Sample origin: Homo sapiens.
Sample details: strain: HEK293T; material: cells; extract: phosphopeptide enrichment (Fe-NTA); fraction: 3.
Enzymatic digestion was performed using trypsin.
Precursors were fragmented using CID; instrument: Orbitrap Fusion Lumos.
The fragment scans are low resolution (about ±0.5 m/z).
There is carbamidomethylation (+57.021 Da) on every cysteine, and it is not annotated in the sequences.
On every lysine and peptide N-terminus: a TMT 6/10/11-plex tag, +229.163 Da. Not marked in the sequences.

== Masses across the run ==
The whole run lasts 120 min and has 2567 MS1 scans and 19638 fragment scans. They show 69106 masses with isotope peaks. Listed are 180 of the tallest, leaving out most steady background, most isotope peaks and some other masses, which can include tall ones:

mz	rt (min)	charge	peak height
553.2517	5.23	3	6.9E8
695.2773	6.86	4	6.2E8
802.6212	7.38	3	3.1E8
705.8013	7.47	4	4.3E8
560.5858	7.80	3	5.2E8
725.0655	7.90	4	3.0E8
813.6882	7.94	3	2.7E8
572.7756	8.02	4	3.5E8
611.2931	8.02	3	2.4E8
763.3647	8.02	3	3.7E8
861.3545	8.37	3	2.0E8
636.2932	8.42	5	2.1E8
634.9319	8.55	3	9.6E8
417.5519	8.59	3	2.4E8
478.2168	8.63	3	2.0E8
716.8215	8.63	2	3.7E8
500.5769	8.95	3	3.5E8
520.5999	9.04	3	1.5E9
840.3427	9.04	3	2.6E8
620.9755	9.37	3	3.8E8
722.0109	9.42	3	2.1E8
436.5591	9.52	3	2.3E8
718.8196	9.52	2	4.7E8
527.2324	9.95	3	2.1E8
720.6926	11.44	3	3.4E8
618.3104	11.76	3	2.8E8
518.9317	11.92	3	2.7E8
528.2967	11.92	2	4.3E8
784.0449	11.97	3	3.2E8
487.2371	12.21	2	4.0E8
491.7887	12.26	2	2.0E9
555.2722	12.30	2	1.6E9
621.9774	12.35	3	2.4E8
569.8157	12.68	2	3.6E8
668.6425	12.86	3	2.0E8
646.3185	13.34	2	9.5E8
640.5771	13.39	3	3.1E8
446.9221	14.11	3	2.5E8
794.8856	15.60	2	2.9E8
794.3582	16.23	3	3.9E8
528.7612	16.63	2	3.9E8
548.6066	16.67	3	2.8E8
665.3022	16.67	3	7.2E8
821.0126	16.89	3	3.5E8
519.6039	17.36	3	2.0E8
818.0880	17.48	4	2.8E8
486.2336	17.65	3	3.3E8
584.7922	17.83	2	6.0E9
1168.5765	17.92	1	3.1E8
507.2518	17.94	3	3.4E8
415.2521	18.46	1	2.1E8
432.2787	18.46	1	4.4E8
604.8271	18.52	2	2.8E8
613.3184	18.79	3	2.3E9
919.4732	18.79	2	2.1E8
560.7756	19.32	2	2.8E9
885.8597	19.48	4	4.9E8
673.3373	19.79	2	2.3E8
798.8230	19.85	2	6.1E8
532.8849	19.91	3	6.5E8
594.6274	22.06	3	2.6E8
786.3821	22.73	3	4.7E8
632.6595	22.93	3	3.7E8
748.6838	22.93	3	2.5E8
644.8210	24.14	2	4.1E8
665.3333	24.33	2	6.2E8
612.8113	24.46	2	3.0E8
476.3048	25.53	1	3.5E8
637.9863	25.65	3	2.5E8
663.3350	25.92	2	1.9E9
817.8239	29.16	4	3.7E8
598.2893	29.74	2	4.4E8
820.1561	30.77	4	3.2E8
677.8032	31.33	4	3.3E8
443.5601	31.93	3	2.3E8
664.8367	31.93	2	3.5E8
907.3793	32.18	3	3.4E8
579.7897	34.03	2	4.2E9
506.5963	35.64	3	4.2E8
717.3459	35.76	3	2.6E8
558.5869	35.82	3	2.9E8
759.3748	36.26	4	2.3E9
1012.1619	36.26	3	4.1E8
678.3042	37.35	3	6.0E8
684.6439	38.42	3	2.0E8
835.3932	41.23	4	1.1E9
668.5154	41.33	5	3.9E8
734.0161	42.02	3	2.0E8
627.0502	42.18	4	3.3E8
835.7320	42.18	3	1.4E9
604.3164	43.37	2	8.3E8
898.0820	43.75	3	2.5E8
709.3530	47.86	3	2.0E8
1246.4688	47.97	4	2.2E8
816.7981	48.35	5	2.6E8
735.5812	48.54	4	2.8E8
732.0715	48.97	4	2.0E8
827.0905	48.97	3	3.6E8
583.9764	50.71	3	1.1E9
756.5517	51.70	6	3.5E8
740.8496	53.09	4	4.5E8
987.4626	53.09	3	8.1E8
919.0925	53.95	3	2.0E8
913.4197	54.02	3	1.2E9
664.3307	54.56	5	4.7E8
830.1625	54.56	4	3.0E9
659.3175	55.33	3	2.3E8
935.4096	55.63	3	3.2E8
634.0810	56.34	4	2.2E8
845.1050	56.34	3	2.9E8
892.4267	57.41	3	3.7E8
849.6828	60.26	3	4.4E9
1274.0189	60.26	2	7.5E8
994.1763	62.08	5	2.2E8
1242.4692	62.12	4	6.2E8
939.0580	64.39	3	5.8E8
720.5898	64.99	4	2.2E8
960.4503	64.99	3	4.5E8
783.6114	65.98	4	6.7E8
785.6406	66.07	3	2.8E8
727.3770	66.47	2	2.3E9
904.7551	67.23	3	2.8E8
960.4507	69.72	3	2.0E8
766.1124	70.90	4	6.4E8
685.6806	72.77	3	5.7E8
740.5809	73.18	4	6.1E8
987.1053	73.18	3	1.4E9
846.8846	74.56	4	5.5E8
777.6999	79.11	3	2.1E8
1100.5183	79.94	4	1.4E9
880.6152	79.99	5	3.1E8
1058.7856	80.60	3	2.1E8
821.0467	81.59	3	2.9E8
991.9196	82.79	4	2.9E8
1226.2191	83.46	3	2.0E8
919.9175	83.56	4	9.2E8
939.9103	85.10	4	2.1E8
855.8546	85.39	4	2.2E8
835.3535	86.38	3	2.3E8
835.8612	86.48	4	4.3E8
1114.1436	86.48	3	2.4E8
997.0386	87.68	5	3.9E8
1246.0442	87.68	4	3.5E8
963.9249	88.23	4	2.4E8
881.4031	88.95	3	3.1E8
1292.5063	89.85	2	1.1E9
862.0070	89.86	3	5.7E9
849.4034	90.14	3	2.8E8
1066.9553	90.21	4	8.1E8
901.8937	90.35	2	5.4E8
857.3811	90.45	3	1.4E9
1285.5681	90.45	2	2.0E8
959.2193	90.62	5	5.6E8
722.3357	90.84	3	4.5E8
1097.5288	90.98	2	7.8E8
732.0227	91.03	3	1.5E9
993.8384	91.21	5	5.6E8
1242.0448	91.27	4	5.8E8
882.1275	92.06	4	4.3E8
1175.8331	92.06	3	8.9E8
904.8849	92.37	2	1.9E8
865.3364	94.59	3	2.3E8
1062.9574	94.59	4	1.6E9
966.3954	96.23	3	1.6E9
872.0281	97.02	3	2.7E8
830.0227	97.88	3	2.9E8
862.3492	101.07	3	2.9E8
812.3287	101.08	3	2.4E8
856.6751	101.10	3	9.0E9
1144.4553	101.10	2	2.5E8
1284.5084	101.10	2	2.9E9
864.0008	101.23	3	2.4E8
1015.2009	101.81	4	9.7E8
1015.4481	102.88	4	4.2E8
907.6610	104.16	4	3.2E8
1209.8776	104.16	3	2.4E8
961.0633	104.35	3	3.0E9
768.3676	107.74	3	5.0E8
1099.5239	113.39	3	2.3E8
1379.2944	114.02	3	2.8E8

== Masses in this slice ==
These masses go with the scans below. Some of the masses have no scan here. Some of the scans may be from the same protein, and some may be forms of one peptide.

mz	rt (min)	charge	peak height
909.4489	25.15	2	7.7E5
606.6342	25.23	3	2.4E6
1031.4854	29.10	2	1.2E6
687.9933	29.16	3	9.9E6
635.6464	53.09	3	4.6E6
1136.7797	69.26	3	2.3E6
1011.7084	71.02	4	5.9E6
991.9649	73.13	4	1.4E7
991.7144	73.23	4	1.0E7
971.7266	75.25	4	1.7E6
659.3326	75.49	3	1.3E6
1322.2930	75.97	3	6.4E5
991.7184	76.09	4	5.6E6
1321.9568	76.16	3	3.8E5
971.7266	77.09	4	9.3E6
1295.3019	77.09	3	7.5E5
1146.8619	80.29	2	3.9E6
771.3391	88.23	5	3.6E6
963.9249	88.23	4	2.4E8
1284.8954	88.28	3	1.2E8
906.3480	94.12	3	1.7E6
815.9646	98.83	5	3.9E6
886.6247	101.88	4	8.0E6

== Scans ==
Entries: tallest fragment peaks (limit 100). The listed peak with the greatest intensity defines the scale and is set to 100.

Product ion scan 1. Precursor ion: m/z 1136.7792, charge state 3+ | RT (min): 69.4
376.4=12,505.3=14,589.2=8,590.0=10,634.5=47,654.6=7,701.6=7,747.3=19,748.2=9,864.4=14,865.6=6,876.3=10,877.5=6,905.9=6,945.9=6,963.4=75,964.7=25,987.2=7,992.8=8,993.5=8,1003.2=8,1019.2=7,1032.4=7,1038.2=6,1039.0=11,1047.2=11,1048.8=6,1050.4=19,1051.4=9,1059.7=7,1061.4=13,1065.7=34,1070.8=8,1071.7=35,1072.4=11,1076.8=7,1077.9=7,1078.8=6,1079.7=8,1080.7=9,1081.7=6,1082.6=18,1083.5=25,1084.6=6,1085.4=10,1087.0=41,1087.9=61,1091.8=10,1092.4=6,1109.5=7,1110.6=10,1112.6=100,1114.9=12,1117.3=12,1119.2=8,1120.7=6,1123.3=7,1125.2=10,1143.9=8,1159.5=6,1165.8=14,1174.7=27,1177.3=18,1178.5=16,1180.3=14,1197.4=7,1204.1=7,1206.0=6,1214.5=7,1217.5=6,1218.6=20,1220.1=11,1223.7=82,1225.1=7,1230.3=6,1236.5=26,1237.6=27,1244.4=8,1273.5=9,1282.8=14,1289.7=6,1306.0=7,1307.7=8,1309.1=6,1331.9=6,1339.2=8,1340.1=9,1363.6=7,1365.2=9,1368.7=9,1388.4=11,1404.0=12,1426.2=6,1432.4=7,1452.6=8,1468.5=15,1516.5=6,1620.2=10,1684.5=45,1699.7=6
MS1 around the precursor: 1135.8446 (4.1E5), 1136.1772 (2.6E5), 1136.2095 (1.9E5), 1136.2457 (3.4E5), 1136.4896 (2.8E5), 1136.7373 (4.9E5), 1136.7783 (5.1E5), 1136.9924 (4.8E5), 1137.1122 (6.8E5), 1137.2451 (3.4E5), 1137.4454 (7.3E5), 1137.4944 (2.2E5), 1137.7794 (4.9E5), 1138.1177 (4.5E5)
Call: NQDNYVSWS[Phospho]DS[Phospho]EDDDEDEEIEEK
Est. probability: 95%
Ions assigned: 376.4: y1, 505.3: y2, 634.5: y3, 747.3: y4, 876.3: y5, 945.9: y13 2+, 1003.2: y14 2+, 1087.0: y15 2+, 1180.3: y16 2+, 1223.7: y17 2+, 864.4: b5, 963.4: b6, 1050.4: b7, 1236.5: b8, 1080.7: b15 2+, 1388.4: b20 2+, 1452.6: b21 2+, 1214.5: y17-H2O 2+, 1032.4: b7-H2O, 1071.7: b15-H2O 2+, 1339.2: b20-H3PO4 2+, 1404.0: b21-H3PO4 2+, 748.2: y4 M+1, 877.5: y5 M+1, 1051.4: b7 M+1

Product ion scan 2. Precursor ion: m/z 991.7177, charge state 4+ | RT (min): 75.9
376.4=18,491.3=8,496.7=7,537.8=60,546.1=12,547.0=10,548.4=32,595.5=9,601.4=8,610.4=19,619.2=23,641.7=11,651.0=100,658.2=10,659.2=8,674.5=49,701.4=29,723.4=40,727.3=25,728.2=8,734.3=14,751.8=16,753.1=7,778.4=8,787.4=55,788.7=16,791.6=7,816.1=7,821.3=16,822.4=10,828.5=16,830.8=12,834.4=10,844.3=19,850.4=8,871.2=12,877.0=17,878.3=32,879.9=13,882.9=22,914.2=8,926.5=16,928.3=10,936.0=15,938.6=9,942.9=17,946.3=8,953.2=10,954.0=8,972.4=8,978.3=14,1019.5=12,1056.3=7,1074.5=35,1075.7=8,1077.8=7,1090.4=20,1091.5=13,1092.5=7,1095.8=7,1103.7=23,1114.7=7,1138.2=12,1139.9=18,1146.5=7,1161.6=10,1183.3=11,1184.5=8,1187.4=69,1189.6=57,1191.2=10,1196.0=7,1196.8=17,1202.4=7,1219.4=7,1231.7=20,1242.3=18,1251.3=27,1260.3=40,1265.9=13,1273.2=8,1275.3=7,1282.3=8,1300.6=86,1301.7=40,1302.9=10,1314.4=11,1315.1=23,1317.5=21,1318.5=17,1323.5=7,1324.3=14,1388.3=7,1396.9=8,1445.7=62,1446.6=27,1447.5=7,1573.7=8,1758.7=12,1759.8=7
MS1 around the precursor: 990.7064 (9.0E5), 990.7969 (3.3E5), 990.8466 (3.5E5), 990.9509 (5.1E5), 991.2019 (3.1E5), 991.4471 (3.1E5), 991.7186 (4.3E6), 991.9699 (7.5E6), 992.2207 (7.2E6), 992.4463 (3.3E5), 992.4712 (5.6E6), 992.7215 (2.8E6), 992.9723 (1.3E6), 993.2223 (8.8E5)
Call: VEEAS[Phospho]PPAVQQPTDPAS[Phospho]PTVATTPEPVGSDAGDK
Est. probability: 98%
Ions assigned: 376.4: y1, 491.3: y2, 548.4: y3, 619.2: y4, 734.3: y5, 821.3: y6, 878.3: y7, 1074.5: y9, 537.8: y9 2+, 1300.6: y11, 651.0: y11 2+, 701.4: y12 2+, 751.8: y13 2+, 1573.7: y14, 787.4: y14 2+, 936.0: y17 2+, 1103.7: y20 2+, 1260.3: y23 2+, 1324.3: y24 2+, 1388.3: y25 2+, 658.2: b4, 1090.4: b8, 1189.6: b9, 1317.5: b10, 723.4: b11 2+, 1758.7: b14, 1095.8: b18 2+, 1146.5: b19 2+, 1196.0: b20 2+, 1231.7: b21 2+, 1282.3: b22 2+, 601.4: y4-H2O, 1275.3: y24-H3PO4 2+, 727.3: b5-H3PO4, 1219.4: b10-H3PO4, 1273.2: b22-H2O 2+, 1323.5: b23-H2O 2+, 1396.9: b25-H3PO4 2+, 1019.5: y18 2+ or b7, 1445.7: b25 2+ or b11, 728.2: b5-H3PO4 M+1, 822.4: y6 M+1, 1075.7: y9 M+1, 1301.7: y11 M+1, 1318.5: b10 M+1, 1759.8: b14 M+1

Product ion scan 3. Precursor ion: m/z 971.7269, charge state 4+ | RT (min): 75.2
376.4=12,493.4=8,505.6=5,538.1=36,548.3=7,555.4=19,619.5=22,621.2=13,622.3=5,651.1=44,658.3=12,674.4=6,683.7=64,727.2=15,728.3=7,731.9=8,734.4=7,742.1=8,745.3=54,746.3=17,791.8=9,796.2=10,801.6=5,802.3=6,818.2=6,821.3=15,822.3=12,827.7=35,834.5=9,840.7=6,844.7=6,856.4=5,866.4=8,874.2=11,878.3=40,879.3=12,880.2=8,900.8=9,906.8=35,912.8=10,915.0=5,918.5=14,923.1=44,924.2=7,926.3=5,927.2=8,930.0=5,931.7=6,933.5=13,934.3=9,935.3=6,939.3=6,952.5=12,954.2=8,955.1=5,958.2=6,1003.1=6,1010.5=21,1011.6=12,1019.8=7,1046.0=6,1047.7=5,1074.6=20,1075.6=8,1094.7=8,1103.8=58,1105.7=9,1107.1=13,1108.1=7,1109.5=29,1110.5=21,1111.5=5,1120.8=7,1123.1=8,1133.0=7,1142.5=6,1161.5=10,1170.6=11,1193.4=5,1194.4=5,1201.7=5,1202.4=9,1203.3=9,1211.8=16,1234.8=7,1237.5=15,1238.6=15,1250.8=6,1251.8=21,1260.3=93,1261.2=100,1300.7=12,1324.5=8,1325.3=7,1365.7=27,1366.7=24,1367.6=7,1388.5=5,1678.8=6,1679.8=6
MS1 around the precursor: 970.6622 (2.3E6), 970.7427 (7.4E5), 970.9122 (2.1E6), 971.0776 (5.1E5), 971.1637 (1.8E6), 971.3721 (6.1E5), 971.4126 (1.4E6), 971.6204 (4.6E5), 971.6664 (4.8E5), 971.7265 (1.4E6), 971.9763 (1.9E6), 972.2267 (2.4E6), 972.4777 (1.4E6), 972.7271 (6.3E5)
Relative to scan 2, this peptide measures about 79.96 Da lighter. The peaks in common include that scan's y6, y7, y9, y9 2+, y11, y11 2+, y20 2+ and y23 2+. Shifted by that mass: scan 2's b8 to 1010.5, b9 to 1109.5, b10 to 1237.5, b14 to 1678.8.
Call: VEEASPPAVQQPTDPAS[Phospho]PTVATTPEPVGSDAGDK
Est. probability: 65%
Not ruled out: VEEASPPAVQQPTDPASPTVATT[Phospho]PEPVGSDAGDK (prob. 15%); VEEASPPAVQQPT[Phospho]DPASPTVATTPEPVGSDAGDK (prob. 10%); VEEASPPAVQQPTDPASPT[Phospho]VATTPEPVGSDAGDK (prob. 5%)
Ions assigned for the first candidate: 376.4: y1, 548.3: y3, 734.4: y5, 821.3: y6, 878.3: y7, 1074.6: y9, 538.1: y9 2+, 1300.7: y11, 651.1: y11 2+, 1103.8: y20 2+, 1161.5: y21 2+, 1211.8: y22 2+, 1260.3: y23 2+, 658.3: b4, 745.3: b5, 939.3: b7, 1010.5: b8, 1109.5: b9, 555.4: b9 2+, 1237.5: b10, 1365.7: b11, 1678.8: b14, 727.2: b5-H2O, 1142.5: b21-H3PO4 2+, 619.5: y4 or b10 2+, 728.3: b5-H2O M+1, 746.3: b5 M+1, 879.3: y7 M+1, 1011.6: b8 M+1, 1075.6: y9 M+1, 1110.5: b9 M+1, 1366.7: b11 M+1, 1679.8: b14 M+1

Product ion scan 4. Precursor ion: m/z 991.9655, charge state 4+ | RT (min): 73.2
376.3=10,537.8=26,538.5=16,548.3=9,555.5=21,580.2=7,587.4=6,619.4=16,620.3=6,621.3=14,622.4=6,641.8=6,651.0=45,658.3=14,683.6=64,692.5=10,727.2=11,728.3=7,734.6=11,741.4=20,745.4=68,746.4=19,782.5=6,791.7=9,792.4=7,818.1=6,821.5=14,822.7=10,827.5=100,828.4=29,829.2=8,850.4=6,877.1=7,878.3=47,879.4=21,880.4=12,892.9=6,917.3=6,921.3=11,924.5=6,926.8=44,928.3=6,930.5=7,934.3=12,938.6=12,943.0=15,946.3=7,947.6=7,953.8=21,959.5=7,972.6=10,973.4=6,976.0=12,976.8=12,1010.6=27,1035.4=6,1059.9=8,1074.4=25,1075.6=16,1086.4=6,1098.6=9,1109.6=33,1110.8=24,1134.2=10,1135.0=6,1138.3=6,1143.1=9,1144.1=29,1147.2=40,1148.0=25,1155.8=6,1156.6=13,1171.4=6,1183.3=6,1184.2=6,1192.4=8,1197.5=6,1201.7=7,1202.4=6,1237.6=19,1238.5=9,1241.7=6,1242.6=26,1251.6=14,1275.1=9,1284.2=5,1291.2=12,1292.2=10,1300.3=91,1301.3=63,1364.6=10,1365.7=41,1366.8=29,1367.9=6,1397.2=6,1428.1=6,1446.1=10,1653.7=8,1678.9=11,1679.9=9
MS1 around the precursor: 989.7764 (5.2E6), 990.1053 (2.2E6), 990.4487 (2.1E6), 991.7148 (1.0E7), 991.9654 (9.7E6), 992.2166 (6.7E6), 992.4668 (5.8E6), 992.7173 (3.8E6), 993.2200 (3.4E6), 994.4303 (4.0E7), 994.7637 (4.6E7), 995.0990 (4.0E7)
Call: VEEASPPAVQQPTDPAS[Phospho]PTVATT[Phospho]PEPVGSDAGDK with an M+1 precursor
Est. probability: 45%
Not ruled out: VEEASPPAVQQ[Deamidated]PTDPAS[Phospho]PTVATT[Phospho]PEPVGSDAGDK (prob. 30%); VEEASPPAVQ[Deamidated]QPTDPAS[Phospho]PTVATT[Phospho]PEPVGSDAGDK (prob. 15%)
Ions assigned for the first candidate: 376.3: y1, 548.3: y3, 619.4: y4, 734.6: y5, 821.5: y6, 878.3: y7, 1074.4: y9, 537.8: y9 2+, 651.0: y11 2+, 741.4: y12 2+, 827.5: y14 2+, 877.1: y15 2+, 976.0: y17 2+, 1251.6: y22 2+, 1300.3: y23 2+, 1428.1: y25 2+, 587.4: b3, 658.3: b4, 745.4: b5, 1109.6: b9, 555.5: b9 2+, 1237.6: b10, 1365.7: b11, 683.6: b11 2+, 1678.9: b14, 1446.1: b25 2+, 959.5: y8-H2O, 692.5: y12-H3PO4 2+, 1291.2: y23-H2O 2+, 1147.2: b20-H2O 2+, 1010.6: b8 or y18-H3PO4 2+, 1653.7: y14 or y30 2+, 620.3: y4 M+1, 746.4: b5 M+1, 879.4: y7 M+1, 1075.6: y9 M+1, 1238.5: b10 M+1, 1366.8: b11 M+1, 1679.9: b14 M+1

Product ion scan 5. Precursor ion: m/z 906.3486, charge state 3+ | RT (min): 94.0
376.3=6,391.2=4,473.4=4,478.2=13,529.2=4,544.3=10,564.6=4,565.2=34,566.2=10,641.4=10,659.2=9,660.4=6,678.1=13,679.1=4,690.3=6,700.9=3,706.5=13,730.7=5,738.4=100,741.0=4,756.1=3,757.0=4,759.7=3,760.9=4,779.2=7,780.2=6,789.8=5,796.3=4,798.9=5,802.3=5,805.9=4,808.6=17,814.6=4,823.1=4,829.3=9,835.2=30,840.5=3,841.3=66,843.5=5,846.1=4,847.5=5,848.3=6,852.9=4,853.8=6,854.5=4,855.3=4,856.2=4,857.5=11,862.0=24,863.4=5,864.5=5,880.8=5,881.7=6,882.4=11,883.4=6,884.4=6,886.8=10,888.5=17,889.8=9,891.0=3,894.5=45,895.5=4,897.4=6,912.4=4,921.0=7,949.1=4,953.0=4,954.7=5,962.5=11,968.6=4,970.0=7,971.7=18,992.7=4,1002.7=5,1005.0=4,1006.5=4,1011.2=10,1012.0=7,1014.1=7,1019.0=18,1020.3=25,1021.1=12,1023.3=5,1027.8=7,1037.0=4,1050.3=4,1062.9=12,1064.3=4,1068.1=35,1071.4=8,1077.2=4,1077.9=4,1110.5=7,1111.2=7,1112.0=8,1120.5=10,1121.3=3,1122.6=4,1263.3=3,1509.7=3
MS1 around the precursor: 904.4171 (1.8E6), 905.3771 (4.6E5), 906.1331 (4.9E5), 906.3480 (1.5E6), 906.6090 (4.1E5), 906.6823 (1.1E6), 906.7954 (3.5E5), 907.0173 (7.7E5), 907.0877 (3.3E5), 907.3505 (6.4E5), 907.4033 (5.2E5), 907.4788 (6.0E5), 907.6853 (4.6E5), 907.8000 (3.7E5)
Call: LSLFS[Phospho]DGDS[Phospho]S[Phospho]ESEDTLSSSER
Est. probability: 55%
Not ruled out: LS[Phospho]LFSDGDS[Phospho]S[Phospho]ESEDTLSSSER (prob. 15%); LS[Phospho]LFS[Phospho]DGDS[Phospho]SESEDTLSSSER (prob. 5%); LS[Phospho]LFS[Phospho]DGDSS[Phospho]ESEDTLSSSER (prob. 5%)
Ions assigned for the first candidate: 391.2: y3, 478.2: y4, 565.2: y5, 678.1: y6, 894.5: y8, 1023.3: y9, 1110.5: y10, 690.3: b4, 857.5: b5, 1020.3: b15 2+, 1120.5: b17 2+, 738.4: y13-H3PO4 2+, 798.9: b12-H3PO4 2+, 863.4: b13-H3PO4 2+, 971.7: b15-H3PO4 2+, 1068.1: b16-H2O 2+, 829.3: a5, 566.2: y5 M+1, 679.1: y6 M+1, 895.5: y8 M+1

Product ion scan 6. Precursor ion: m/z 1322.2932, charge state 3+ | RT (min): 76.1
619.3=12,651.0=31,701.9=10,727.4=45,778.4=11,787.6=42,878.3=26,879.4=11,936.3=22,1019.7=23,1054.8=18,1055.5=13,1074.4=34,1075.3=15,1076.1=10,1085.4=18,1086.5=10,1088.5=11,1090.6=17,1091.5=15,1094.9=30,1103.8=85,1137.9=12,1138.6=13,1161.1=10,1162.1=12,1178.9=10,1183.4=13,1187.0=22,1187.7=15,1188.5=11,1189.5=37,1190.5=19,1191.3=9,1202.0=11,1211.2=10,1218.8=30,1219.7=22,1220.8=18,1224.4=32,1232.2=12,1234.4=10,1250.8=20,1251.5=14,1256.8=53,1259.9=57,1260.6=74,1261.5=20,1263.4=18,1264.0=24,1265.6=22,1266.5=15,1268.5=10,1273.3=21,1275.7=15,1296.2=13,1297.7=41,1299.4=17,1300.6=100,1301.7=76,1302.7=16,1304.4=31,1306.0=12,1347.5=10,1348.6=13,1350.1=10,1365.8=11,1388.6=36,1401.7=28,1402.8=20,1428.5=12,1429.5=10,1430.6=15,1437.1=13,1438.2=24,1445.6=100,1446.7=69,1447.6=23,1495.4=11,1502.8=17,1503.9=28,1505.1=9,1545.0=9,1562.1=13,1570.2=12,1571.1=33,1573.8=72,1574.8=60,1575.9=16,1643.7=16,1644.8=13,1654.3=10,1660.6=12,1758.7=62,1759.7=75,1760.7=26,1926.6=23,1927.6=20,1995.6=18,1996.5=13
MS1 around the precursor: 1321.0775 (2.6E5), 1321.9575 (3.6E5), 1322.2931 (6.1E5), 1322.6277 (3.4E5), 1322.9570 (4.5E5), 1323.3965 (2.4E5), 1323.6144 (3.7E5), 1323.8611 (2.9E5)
Call: VEEAS[Phospho]PPAVQQPTDPAS[Phospho]PTVATTPEPVGSDAGDK with an M+1 precursor
Est. probability: 95%
Ions assigned: 619.3: y4, 878.3: y7, 1074.4: y9, 1300.6: y11, 651.0: y11 2+, 1401.7: y12, 1502.8: y13, 1573.8: y14, 787.6: y14 2+, 1019.7: y18 2+, 1103.8: y20 2+, 1161.1: y21 2+, 1259.9: y23 2+, 1570.2: y29 2+, 1090.6: b8, 1189.5: b9, 1643.7: b13, 1758.7: b14, 727.4: b5-H3PO4, 1187.0: b20-H2O 2+, 1388.6: y25 2+ or y26-H3PO4 2+, 1445.6: b11 or b25 2+, 879.4: y7 M+1, 1075.3: y9 M+1, 1190.5: b9 M+1, 1301.7: y11 M+1, 1402.8: y12 M+1, 1574.8: y14 M+1, 1644.8: b13 M+1, 1759.7: b14 M+1

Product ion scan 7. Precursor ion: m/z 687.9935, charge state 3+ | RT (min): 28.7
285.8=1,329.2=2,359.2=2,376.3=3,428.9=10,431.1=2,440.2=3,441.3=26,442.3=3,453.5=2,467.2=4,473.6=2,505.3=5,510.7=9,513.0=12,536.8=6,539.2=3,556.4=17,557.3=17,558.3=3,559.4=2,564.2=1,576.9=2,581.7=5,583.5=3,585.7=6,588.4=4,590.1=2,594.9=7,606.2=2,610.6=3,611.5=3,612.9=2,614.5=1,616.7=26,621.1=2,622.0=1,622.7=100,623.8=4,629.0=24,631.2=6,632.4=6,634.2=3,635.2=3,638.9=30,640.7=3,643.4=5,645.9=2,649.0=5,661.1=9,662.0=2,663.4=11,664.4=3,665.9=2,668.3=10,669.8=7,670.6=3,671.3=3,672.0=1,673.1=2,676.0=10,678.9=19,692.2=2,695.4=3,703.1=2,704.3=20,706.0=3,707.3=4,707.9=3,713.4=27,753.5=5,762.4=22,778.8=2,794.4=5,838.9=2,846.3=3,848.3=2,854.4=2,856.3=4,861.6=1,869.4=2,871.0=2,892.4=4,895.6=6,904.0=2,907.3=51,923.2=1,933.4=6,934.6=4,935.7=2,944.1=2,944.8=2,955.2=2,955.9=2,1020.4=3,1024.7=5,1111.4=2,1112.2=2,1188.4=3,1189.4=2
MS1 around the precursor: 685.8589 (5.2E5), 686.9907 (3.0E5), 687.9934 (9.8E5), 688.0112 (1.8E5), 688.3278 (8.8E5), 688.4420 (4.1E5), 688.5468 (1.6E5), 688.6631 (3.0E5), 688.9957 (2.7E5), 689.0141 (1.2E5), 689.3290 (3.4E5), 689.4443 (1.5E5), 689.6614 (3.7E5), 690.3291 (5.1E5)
Call: AAS[Phospho]PYSQRPAS[Phospho]PTAIR
Est. probability: 99%
Ions assigned: 557.3: y5, 892.4: y8, 632.4: y11 2+, 762.4: y13 2+, 669.8: b10 2+, 794.4: y8-H3PO4, 583.5: y11-H3PO4 2+, 713.4: y13-H3PO4 2+, 441.3: b3-H3PO4, 536.8: b8-H3PO4 2+, 621.1: b10-H3PO4 2+, 661.1: b10-H2O 2+, 704.3: b11-H3PO4 2+, 895.6: b15-H3PO4 2+, 558.3: y5 M+1

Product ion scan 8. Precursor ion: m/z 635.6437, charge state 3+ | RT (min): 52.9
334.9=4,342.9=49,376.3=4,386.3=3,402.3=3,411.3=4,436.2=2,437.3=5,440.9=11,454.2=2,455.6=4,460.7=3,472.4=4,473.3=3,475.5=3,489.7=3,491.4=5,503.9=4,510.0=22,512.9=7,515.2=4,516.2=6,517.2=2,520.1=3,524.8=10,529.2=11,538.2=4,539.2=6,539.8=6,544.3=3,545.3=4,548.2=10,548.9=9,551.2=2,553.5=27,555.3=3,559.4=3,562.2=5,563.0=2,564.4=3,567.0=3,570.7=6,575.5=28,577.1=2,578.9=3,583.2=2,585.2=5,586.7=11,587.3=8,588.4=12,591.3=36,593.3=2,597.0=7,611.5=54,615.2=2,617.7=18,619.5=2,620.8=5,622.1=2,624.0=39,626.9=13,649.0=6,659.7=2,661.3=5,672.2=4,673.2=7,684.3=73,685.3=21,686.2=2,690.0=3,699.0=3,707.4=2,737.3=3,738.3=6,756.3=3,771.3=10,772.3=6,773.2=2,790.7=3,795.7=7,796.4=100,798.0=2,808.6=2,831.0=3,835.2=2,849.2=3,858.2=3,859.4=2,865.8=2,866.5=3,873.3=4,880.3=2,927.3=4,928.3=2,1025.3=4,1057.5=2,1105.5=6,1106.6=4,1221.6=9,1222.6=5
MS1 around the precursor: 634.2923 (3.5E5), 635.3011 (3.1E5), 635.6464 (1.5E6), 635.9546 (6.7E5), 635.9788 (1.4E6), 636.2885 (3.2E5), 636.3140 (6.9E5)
Call: ELPDSSS[Phospho]PVPANNIR
Est. probability: 80%
Not ruled out: ELPDSS[Phospho]SPVPANNIR (prob. 5%)
Ions assigned for the first candidate: 402.3: y3, 516.2: y4, 587.3: y5, 440.9: y8 2+, 472.4: b2, 771.3: b5, 1025.3: b7, 342.9: y6 2+ or b4 2+, 611.5: y11 2+ or b9 2+, 684.3: y6 or b4, 1221.6: y11 or b9, 517.2: y4 M+1, 772.3: b5 M+1

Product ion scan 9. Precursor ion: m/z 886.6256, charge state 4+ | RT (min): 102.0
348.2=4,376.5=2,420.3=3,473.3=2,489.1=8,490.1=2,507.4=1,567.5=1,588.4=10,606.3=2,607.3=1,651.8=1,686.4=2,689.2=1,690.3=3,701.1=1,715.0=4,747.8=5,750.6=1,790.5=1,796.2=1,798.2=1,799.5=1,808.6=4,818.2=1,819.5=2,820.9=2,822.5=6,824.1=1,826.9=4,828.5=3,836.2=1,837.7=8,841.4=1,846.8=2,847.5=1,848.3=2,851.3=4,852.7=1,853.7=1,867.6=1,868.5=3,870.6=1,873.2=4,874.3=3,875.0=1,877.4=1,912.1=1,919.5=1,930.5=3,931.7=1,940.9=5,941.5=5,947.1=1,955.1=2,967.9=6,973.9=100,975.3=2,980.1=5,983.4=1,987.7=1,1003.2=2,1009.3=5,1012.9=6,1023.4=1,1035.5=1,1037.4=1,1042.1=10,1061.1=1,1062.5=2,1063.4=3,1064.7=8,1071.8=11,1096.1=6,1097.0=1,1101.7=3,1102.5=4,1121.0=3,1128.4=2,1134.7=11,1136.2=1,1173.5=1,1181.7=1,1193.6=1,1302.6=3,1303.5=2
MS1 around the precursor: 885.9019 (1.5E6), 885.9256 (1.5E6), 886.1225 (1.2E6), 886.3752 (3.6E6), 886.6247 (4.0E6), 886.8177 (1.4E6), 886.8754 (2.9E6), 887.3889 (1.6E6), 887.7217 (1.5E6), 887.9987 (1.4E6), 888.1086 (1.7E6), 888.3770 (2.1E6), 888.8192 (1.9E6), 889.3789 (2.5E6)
Call: none found

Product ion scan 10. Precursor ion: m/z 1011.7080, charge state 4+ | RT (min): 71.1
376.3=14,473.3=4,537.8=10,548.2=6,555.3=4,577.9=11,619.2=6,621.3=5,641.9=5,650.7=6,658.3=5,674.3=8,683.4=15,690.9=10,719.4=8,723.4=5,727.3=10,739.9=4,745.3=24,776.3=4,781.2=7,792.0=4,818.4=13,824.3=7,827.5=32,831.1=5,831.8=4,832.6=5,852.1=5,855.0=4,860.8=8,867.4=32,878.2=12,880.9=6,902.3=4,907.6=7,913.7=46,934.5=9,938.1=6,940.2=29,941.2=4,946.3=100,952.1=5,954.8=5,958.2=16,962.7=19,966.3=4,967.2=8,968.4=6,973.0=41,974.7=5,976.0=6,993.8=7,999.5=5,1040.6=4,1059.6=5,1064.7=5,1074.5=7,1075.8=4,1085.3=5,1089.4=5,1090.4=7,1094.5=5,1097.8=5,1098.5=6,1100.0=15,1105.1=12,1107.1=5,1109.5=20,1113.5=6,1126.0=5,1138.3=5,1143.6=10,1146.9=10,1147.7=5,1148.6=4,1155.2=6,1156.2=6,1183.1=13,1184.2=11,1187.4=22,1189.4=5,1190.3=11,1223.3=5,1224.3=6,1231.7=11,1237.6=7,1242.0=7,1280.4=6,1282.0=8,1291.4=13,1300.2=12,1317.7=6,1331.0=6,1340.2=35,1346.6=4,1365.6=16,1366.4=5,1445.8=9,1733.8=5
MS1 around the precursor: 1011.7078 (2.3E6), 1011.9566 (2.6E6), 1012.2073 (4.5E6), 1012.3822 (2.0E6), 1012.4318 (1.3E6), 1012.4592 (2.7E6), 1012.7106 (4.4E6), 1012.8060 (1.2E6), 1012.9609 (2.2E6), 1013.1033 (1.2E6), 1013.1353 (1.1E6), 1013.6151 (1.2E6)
Call: VEEASPPAVQQPTDPAS[Phospho]PTVATT[Phospho]PEPVGS[Phospho]DAGDK
Est. probability: 50%
Not ruled out: VEEASPPAVQQPTDPAS[Phospho]PTVAT[Phospho]T[Phospho]PEPVGSDAGDK (prob. 15%); VEEASPPAVQQPT[Phospho]DPASPTVATT[Phospho]PEPVGS[Phospho]DAGDK (prob. 5%); VEEASPPAVQQPT[Phospho]DPAS[Phospho]PTVATT[Phospho]PEPVGSDAGDK (prob. 5%)
Ions assigned for the first candidate: 376.3: y1, 548.2: y3, 619.2: y4, 958.2: y7, 577.9: y9 2+, 690.9: y11 2+, 1733.8: y14, 867.4: y14 2+, 1291.4: y22 2+, 1340.2: y23 2+, 658.3: b4, 745.3: b5, 1109.5: b9, 1237.6: b10, 1365.6: b11, 683.4: b11 2+, 1156.2: b20 2+, 1242.0: b22 2+, 940.2: y7-H2O, 818.4: y14-H3PO4 2+, 727.3: b5-H2O, 824.3: b6-H2O, 1146.9: b20-H2O 2+, 967.2: y17-H3PO4 2+ or y16 2+, 941.2: y7-H2O M+1, 1366.4: b11 M+1

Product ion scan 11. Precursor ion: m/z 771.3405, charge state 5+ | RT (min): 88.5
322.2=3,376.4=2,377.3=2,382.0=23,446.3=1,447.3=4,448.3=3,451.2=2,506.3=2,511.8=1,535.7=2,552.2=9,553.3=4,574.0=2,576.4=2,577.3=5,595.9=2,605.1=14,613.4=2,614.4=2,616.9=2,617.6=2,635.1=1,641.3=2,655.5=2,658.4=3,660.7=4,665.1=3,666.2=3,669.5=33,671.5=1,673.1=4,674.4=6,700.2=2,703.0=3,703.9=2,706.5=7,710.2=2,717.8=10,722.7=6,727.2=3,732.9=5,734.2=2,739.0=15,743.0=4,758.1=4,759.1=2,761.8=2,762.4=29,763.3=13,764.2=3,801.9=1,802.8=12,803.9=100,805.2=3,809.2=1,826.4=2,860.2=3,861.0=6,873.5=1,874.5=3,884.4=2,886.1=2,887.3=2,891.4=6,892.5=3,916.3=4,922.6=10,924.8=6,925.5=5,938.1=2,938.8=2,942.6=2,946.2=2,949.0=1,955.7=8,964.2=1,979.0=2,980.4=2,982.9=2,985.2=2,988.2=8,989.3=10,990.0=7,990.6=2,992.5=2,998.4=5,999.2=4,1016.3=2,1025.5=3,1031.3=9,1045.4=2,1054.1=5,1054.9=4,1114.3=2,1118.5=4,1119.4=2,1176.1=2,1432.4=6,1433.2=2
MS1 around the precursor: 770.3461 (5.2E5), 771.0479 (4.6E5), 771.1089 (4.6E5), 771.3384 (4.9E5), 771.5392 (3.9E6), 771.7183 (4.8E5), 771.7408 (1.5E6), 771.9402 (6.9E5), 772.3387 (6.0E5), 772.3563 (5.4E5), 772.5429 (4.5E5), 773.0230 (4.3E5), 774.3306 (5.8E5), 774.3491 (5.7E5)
Call: FEEESKEPVADEEEEDS[Phospho]DDDVEPITEFR
Est. probability: 99%
Ions assigned: 322.2: y2, 552.2: y4, 762.4: y6, 382.0: y6 2+, 891.4: y7, 990.6: y8, 506.3: b2, 605.1: b6 2+, 669.5: b7 2+, 717.8: b8 2+, 802.8: b10 2+, 989.3: b13 2+, 1054.1: b14 2+, 1118.5: b15 2+, 703.0: y12-H3PO4 2+, 763.3: y6 M+1, 892.5: y7 M+1

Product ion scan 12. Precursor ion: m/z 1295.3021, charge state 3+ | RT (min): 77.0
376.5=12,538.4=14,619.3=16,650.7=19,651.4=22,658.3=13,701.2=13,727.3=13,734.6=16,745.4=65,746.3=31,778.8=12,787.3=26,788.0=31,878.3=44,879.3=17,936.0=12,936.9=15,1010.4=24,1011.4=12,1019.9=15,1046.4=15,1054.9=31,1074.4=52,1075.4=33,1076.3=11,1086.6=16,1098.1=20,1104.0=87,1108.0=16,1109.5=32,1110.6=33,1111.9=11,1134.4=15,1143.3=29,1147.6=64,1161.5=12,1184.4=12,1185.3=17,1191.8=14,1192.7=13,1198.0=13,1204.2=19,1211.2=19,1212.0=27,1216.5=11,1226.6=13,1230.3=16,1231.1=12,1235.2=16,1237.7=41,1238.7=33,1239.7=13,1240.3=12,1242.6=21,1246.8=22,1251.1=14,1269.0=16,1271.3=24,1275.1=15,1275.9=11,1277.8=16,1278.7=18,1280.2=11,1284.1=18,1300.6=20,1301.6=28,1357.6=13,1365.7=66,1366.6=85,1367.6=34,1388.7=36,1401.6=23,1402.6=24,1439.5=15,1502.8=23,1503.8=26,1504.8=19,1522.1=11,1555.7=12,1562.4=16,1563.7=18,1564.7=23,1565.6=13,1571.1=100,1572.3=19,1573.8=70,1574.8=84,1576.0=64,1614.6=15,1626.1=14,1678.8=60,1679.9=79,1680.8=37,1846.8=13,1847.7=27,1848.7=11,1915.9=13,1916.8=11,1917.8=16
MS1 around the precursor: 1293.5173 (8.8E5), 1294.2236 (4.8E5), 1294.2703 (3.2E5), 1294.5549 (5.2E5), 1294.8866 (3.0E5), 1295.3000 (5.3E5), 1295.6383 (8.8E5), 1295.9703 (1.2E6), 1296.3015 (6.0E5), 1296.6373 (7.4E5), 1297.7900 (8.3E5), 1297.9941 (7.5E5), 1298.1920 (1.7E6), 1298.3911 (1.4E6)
Compared with scan 2, the neutral mass is about 79.96 Da lighter. The peaks in common include scan 2's b4, y4, y7, y9, y11, y14 and y17 2+. Moved by the same mass, divided by the ion's charge: that scan's b9 to 1109.5, b10 to 1237.7, b14 to 1678.8, b21 2+ to 1191.8.
Call: VEEASPPAVQQPTDPAS[Phospho]PTVATTPEPVGSDAGDK
Est. probability: 95%
Ions assigned: 619.3: y4, 878.3: y7, 1074.4: y9, 1300.6: y11, 1401.6: y12, 1502.8: y13, 1573.8: y14, 936.0: y17 2+, 1054.9: y19 2+, 1161.5: y21 2+, 658.3: b4, 745.4: b5, 1109.5: b9, 1237.7: b10, 1365.7: b11, 1563.7: b13, 1678.8: b14, 1846.8: b16, 1191.8: b21 2+, 1503.8: b27 2+, 1555.7: y14-H2O, 1275.1: y24-H3PO4 2+, 1564.7: y30-H3PO4 2+, 727.3: b5-H2O, 1915.9: b17-H3PO4, 1010.4: b8 or y18-H2O 2+, 746.3: b5 M+1, 879.3: y7 M+1, 1075.4: y9 M+1, 1238.7: b10 M+1, 1402.6: y12 M+1, 1574.8: y14 M+1, 1916.8: b17-H3PO4 M+1

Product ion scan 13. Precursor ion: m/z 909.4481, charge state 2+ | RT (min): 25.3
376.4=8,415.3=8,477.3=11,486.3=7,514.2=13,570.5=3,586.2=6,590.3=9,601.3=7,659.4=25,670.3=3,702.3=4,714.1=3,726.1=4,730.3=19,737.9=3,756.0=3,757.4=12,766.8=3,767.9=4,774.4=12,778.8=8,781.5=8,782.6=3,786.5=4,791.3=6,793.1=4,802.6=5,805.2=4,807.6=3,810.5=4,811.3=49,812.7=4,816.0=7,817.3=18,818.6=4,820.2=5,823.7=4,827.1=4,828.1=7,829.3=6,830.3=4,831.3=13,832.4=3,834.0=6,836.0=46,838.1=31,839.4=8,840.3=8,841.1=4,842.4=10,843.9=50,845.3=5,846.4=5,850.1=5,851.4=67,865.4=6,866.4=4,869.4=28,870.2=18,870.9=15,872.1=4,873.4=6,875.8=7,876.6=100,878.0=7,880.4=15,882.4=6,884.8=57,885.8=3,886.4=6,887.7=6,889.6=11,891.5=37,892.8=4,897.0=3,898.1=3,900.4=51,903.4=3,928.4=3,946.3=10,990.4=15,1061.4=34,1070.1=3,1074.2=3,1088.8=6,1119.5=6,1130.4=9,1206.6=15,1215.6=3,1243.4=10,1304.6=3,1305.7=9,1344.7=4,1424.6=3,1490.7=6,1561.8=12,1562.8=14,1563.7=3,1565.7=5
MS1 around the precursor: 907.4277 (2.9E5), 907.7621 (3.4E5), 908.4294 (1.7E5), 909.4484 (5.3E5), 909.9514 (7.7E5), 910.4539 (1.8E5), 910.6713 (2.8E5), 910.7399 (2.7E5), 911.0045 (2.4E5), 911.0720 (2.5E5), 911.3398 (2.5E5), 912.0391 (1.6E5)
Call: GQVSESEDS[Phospho]ITK
Est. probability: 98%
Ions assigned: 477.3: y2, 590.3: y3, 757.4: y4, 1304.6: y9, 415.3: b2, 514.2: b3, 601.3: b4, 730.3: b5, 817.3: b6, 946.3: b7, 1061.4: b8, 659.4: y4-H3PO4, 774.4: y5-H3PO4, 903.4: y6-H3PO4, 990.4: y7-H3PO4, 1119.5: y8-H3PO4, 1206.6: y9-H3PO4, 1305.7: y10-H3PO4, 928.4: b7-H2O, 1130.4: b9-H3PO4, 1243.4: b10-H3PO4, 1344.7: b11-H3PO4, 1424.6: b11-H2O, 486.3: a3, 900.4: precursor-H2O 2+

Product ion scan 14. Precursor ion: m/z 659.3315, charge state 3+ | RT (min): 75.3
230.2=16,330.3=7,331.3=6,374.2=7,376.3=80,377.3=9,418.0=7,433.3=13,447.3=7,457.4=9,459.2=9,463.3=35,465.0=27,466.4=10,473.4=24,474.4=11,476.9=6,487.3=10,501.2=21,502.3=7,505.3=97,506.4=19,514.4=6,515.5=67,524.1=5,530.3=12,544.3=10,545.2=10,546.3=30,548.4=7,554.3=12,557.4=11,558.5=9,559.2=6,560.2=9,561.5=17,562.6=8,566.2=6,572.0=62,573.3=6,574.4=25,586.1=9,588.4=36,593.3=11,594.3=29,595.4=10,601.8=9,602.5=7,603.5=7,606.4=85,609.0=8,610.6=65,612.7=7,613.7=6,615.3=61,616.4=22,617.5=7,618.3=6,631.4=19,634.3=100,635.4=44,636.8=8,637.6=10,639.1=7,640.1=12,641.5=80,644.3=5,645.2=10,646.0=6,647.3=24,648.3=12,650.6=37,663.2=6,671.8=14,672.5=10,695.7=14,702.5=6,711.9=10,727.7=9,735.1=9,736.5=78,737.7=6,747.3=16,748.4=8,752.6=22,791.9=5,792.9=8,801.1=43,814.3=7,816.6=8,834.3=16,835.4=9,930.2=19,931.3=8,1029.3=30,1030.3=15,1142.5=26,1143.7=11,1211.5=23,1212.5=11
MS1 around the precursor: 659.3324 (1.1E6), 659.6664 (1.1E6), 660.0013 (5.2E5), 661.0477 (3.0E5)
Call: TS[Phospho]STDEVLSLEEK
Est. probability: 50%
Not ruled out: TSS[Phospho]TDEVLSLEEK (prob. 45%)
Ions assigned for the first candidate: 376.3: y1, 505.3: y2, 634.3: y3, 747.3: y4, 374.2: y4 2+, 834.3: y5, 524.1: y7 2+, 588.4: y8 2+, 1029.3: b7, 515.5: b7 2+, 1142.5: b8, 572.0: b8 2+, 615.3: b9 2+, 671.8: b10 2+, 736.5: b11 2+, 801.1: b12 2+, 636.8: y9-H2O 2+, 814.3: y12-H2O 2+, 566.2: b9-H3PO4 2+, 606.4: b9-H2O 2+, 791.9: b12-H2O 2+, 487.3: y2-H2O or b3-H3PO4, 377.3: y1 M+1, 506.4: y2 M+1, 635.4: y3 M+1, 748.4: y4 M+1, 835.4: y5 M+1, 1030.3: b7 M+1, 1143.7: b8 M+1

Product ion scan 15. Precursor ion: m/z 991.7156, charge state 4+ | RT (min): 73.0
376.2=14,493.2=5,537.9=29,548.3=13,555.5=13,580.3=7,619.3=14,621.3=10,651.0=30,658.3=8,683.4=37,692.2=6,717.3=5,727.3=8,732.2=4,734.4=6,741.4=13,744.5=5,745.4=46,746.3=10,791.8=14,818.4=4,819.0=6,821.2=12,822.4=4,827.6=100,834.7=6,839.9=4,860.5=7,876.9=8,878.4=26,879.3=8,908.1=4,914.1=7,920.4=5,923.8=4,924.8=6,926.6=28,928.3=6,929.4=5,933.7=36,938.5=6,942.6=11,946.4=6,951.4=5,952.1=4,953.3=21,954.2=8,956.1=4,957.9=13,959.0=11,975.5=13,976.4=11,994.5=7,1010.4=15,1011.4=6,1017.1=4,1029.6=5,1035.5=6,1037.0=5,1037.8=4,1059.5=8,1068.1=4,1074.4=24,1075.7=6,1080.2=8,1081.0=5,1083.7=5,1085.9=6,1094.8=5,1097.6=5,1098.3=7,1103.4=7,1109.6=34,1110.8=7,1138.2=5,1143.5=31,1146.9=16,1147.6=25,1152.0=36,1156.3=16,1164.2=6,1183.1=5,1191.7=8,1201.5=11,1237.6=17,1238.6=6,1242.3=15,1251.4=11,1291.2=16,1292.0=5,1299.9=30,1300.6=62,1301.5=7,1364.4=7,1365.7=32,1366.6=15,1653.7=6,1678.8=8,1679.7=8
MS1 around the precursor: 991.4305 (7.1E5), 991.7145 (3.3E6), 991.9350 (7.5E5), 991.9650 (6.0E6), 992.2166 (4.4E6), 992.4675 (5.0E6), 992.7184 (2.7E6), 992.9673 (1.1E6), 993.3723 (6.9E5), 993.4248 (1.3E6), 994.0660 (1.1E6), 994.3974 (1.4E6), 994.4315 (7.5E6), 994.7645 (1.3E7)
Same precursor as scan 2, but 3 min earlier. A modification may sit on another residue here, which would move the fragments between the two sites. Shared peaks include scan 2's y3, y4, y5, y7, y9, y9 2+, y11 and y11 2+.
Call: VEEASPPAVQQPTDPAS[Phospho]PTVATT[Phospho]PEPVGSDAGDK
Est. probability: 85%
Not ruled out: VEEASPPAVQQPTDPASPT[Phospho]VATT[Phospho]PEPVGSDAGDK (prob. 5%); VEEASPPAVQQPTDPAS[Phospho]PTVAT[Phospho]TPEPVGSDAGDK (prob. 5%)
Ions assigned for the first candidate: 376.2: y1, 548.3: y3, 619.3: y4, 734.4: y5, 878.4: y7, 1074.4: y9, 537.9: y9 2+, 1300.6: y11, 651.0: y11 2+, 741.4: y12 2+, 791.8: y13 2+, 827.6: y14 2+, 876.9: y15 2+, 1059.5: y18 2+, 1143.5: y20 2+, 1201.5: y21 2+, 1299.9: y23 2+, 658.3: b4, 745.4: b5, 1109.6: b9, 555.5: b9 2+, 1237.6: b10, 1365.7: b11, 683.4: b11 2+, 1678.8: b14, 1156.3: b20 2+, 1191.7: b21 2+, 1242.3: b22 2+, 1152.0: y21-H3PO4 2+, 1291.2: y23-H2O 2+, 727.3: b5-H2O, 1146.9: b20-H2O 2+, 1010.4: b8 or y18-H3PO4 2+, 1251.4: y22 2+ or y23-H3PO4 2+, 746.3: b5 M+1, 879.3: y7 M+1, 1110.8: b9 M+1, 1238.6: b10 M+1, 1301.5: y11 M+1, 1366.6: b11 M+1, 1679.7: b14 M+1

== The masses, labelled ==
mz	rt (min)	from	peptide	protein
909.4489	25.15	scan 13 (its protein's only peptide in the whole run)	GQVSESEDS[Phospho]ITK	KIF4A (rests on one peptide)
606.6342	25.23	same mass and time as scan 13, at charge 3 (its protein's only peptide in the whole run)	GQVSESEDS[Phospho]ITK	KIF4A (rests on one peptide)
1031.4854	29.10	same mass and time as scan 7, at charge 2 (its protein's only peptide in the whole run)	AAS[Phospho]PYSQRPAS[Phospho]PTAIR	PKP4 (rests on one peptide)
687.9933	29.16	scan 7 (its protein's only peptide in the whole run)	AAS[Phospho]PYSQRPAS[Phospho]PTAIR	PKP4 (rests on one peptide)
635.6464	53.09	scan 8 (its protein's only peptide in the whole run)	ELPDSSS[Phospho]PVPANNIR (site uncertain)	PAPOLG (rests on one peptide)
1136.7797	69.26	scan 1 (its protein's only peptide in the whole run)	NQDNYVSWS[Phospho]DS[Phospho]EDDDEDEEIEEK	DICER1 (rests on one peptide)
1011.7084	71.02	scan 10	VEEASPPAVQQPTDPAS[Phospho]PTVATT[Phospho]PEPVGS[Phospho]DAGDK (only a guess)	DNMT3A, if the peptide is right
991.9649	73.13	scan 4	VEEASPPAVQQPTDPAS[Phospho]PTVATT[Phospho]PEPVGSDAGDK with an M+1 precursor (uncertain)	DNMT3A
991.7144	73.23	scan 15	VEEASPPAVQQPTDPAS[Phospho]PTVATT[Phospho]PEPVGSDAGDK (site uncertain)	DNMT3A
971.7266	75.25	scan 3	VEEASPPAVQQPTDPAS[Phospho]PTVATTPEPVGSDAGDK (site uncertain)	DNMT3A
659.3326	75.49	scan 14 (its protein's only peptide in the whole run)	TS[Phospho]STDEVLSLEEK (site uncertain)	TCF3 (rests on one peptide)
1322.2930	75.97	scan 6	VEEAS[Phospho]PPAVQQPTDPAS[Phospho]PTVATTPEPVGSDAGDK with an M+1 precursor	DNMT3A
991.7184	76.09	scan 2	VEEAS[Phospho]PPAVQQPTDPAS[Phospho]PTVATTPEPVGSDAGDK	DNMT3A
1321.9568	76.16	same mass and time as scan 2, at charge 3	VEEAS[Phospho]PPAVQQPTDPAS[Phospho]PTVATTPEPVGSDAGDK	DNMT3A
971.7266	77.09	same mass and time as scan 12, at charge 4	VEEASPPAVQQPTDPAS[Phospho]PTVATTPEPVGSDAGDK	DNMT3A
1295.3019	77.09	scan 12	VEEASPPAVQQPTDPAS[Phospho]PTVATTPEPVGSDAGDK	DNMT3A
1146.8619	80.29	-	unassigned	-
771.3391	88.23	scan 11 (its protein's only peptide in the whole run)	FEEESKEPVADEEEEDS[Phospho]DDDVEPITEFR	CLNS1A (rests on one peptide)
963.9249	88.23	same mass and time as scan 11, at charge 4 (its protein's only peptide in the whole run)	FEEESKEPVADEEEEDS[Phospho]DDDVEPITEFR	CLNS1A (rests on one peptide)
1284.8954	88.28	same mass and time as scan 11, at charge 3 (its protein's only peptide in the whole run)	FEEESKEPVADEEEEDS[Phospho]DDDVEPITEFR	CLNS1A (rests on one peptide)
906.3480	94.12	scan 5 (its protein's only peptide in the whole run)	LSLFS[Phospho]DGDS[Phospho]S[Phospho]ESEDTLSSSER (site uncertain)	VRK3 (rests on one peptide)
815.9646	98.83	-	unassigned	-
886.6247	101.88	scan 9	unassigned	-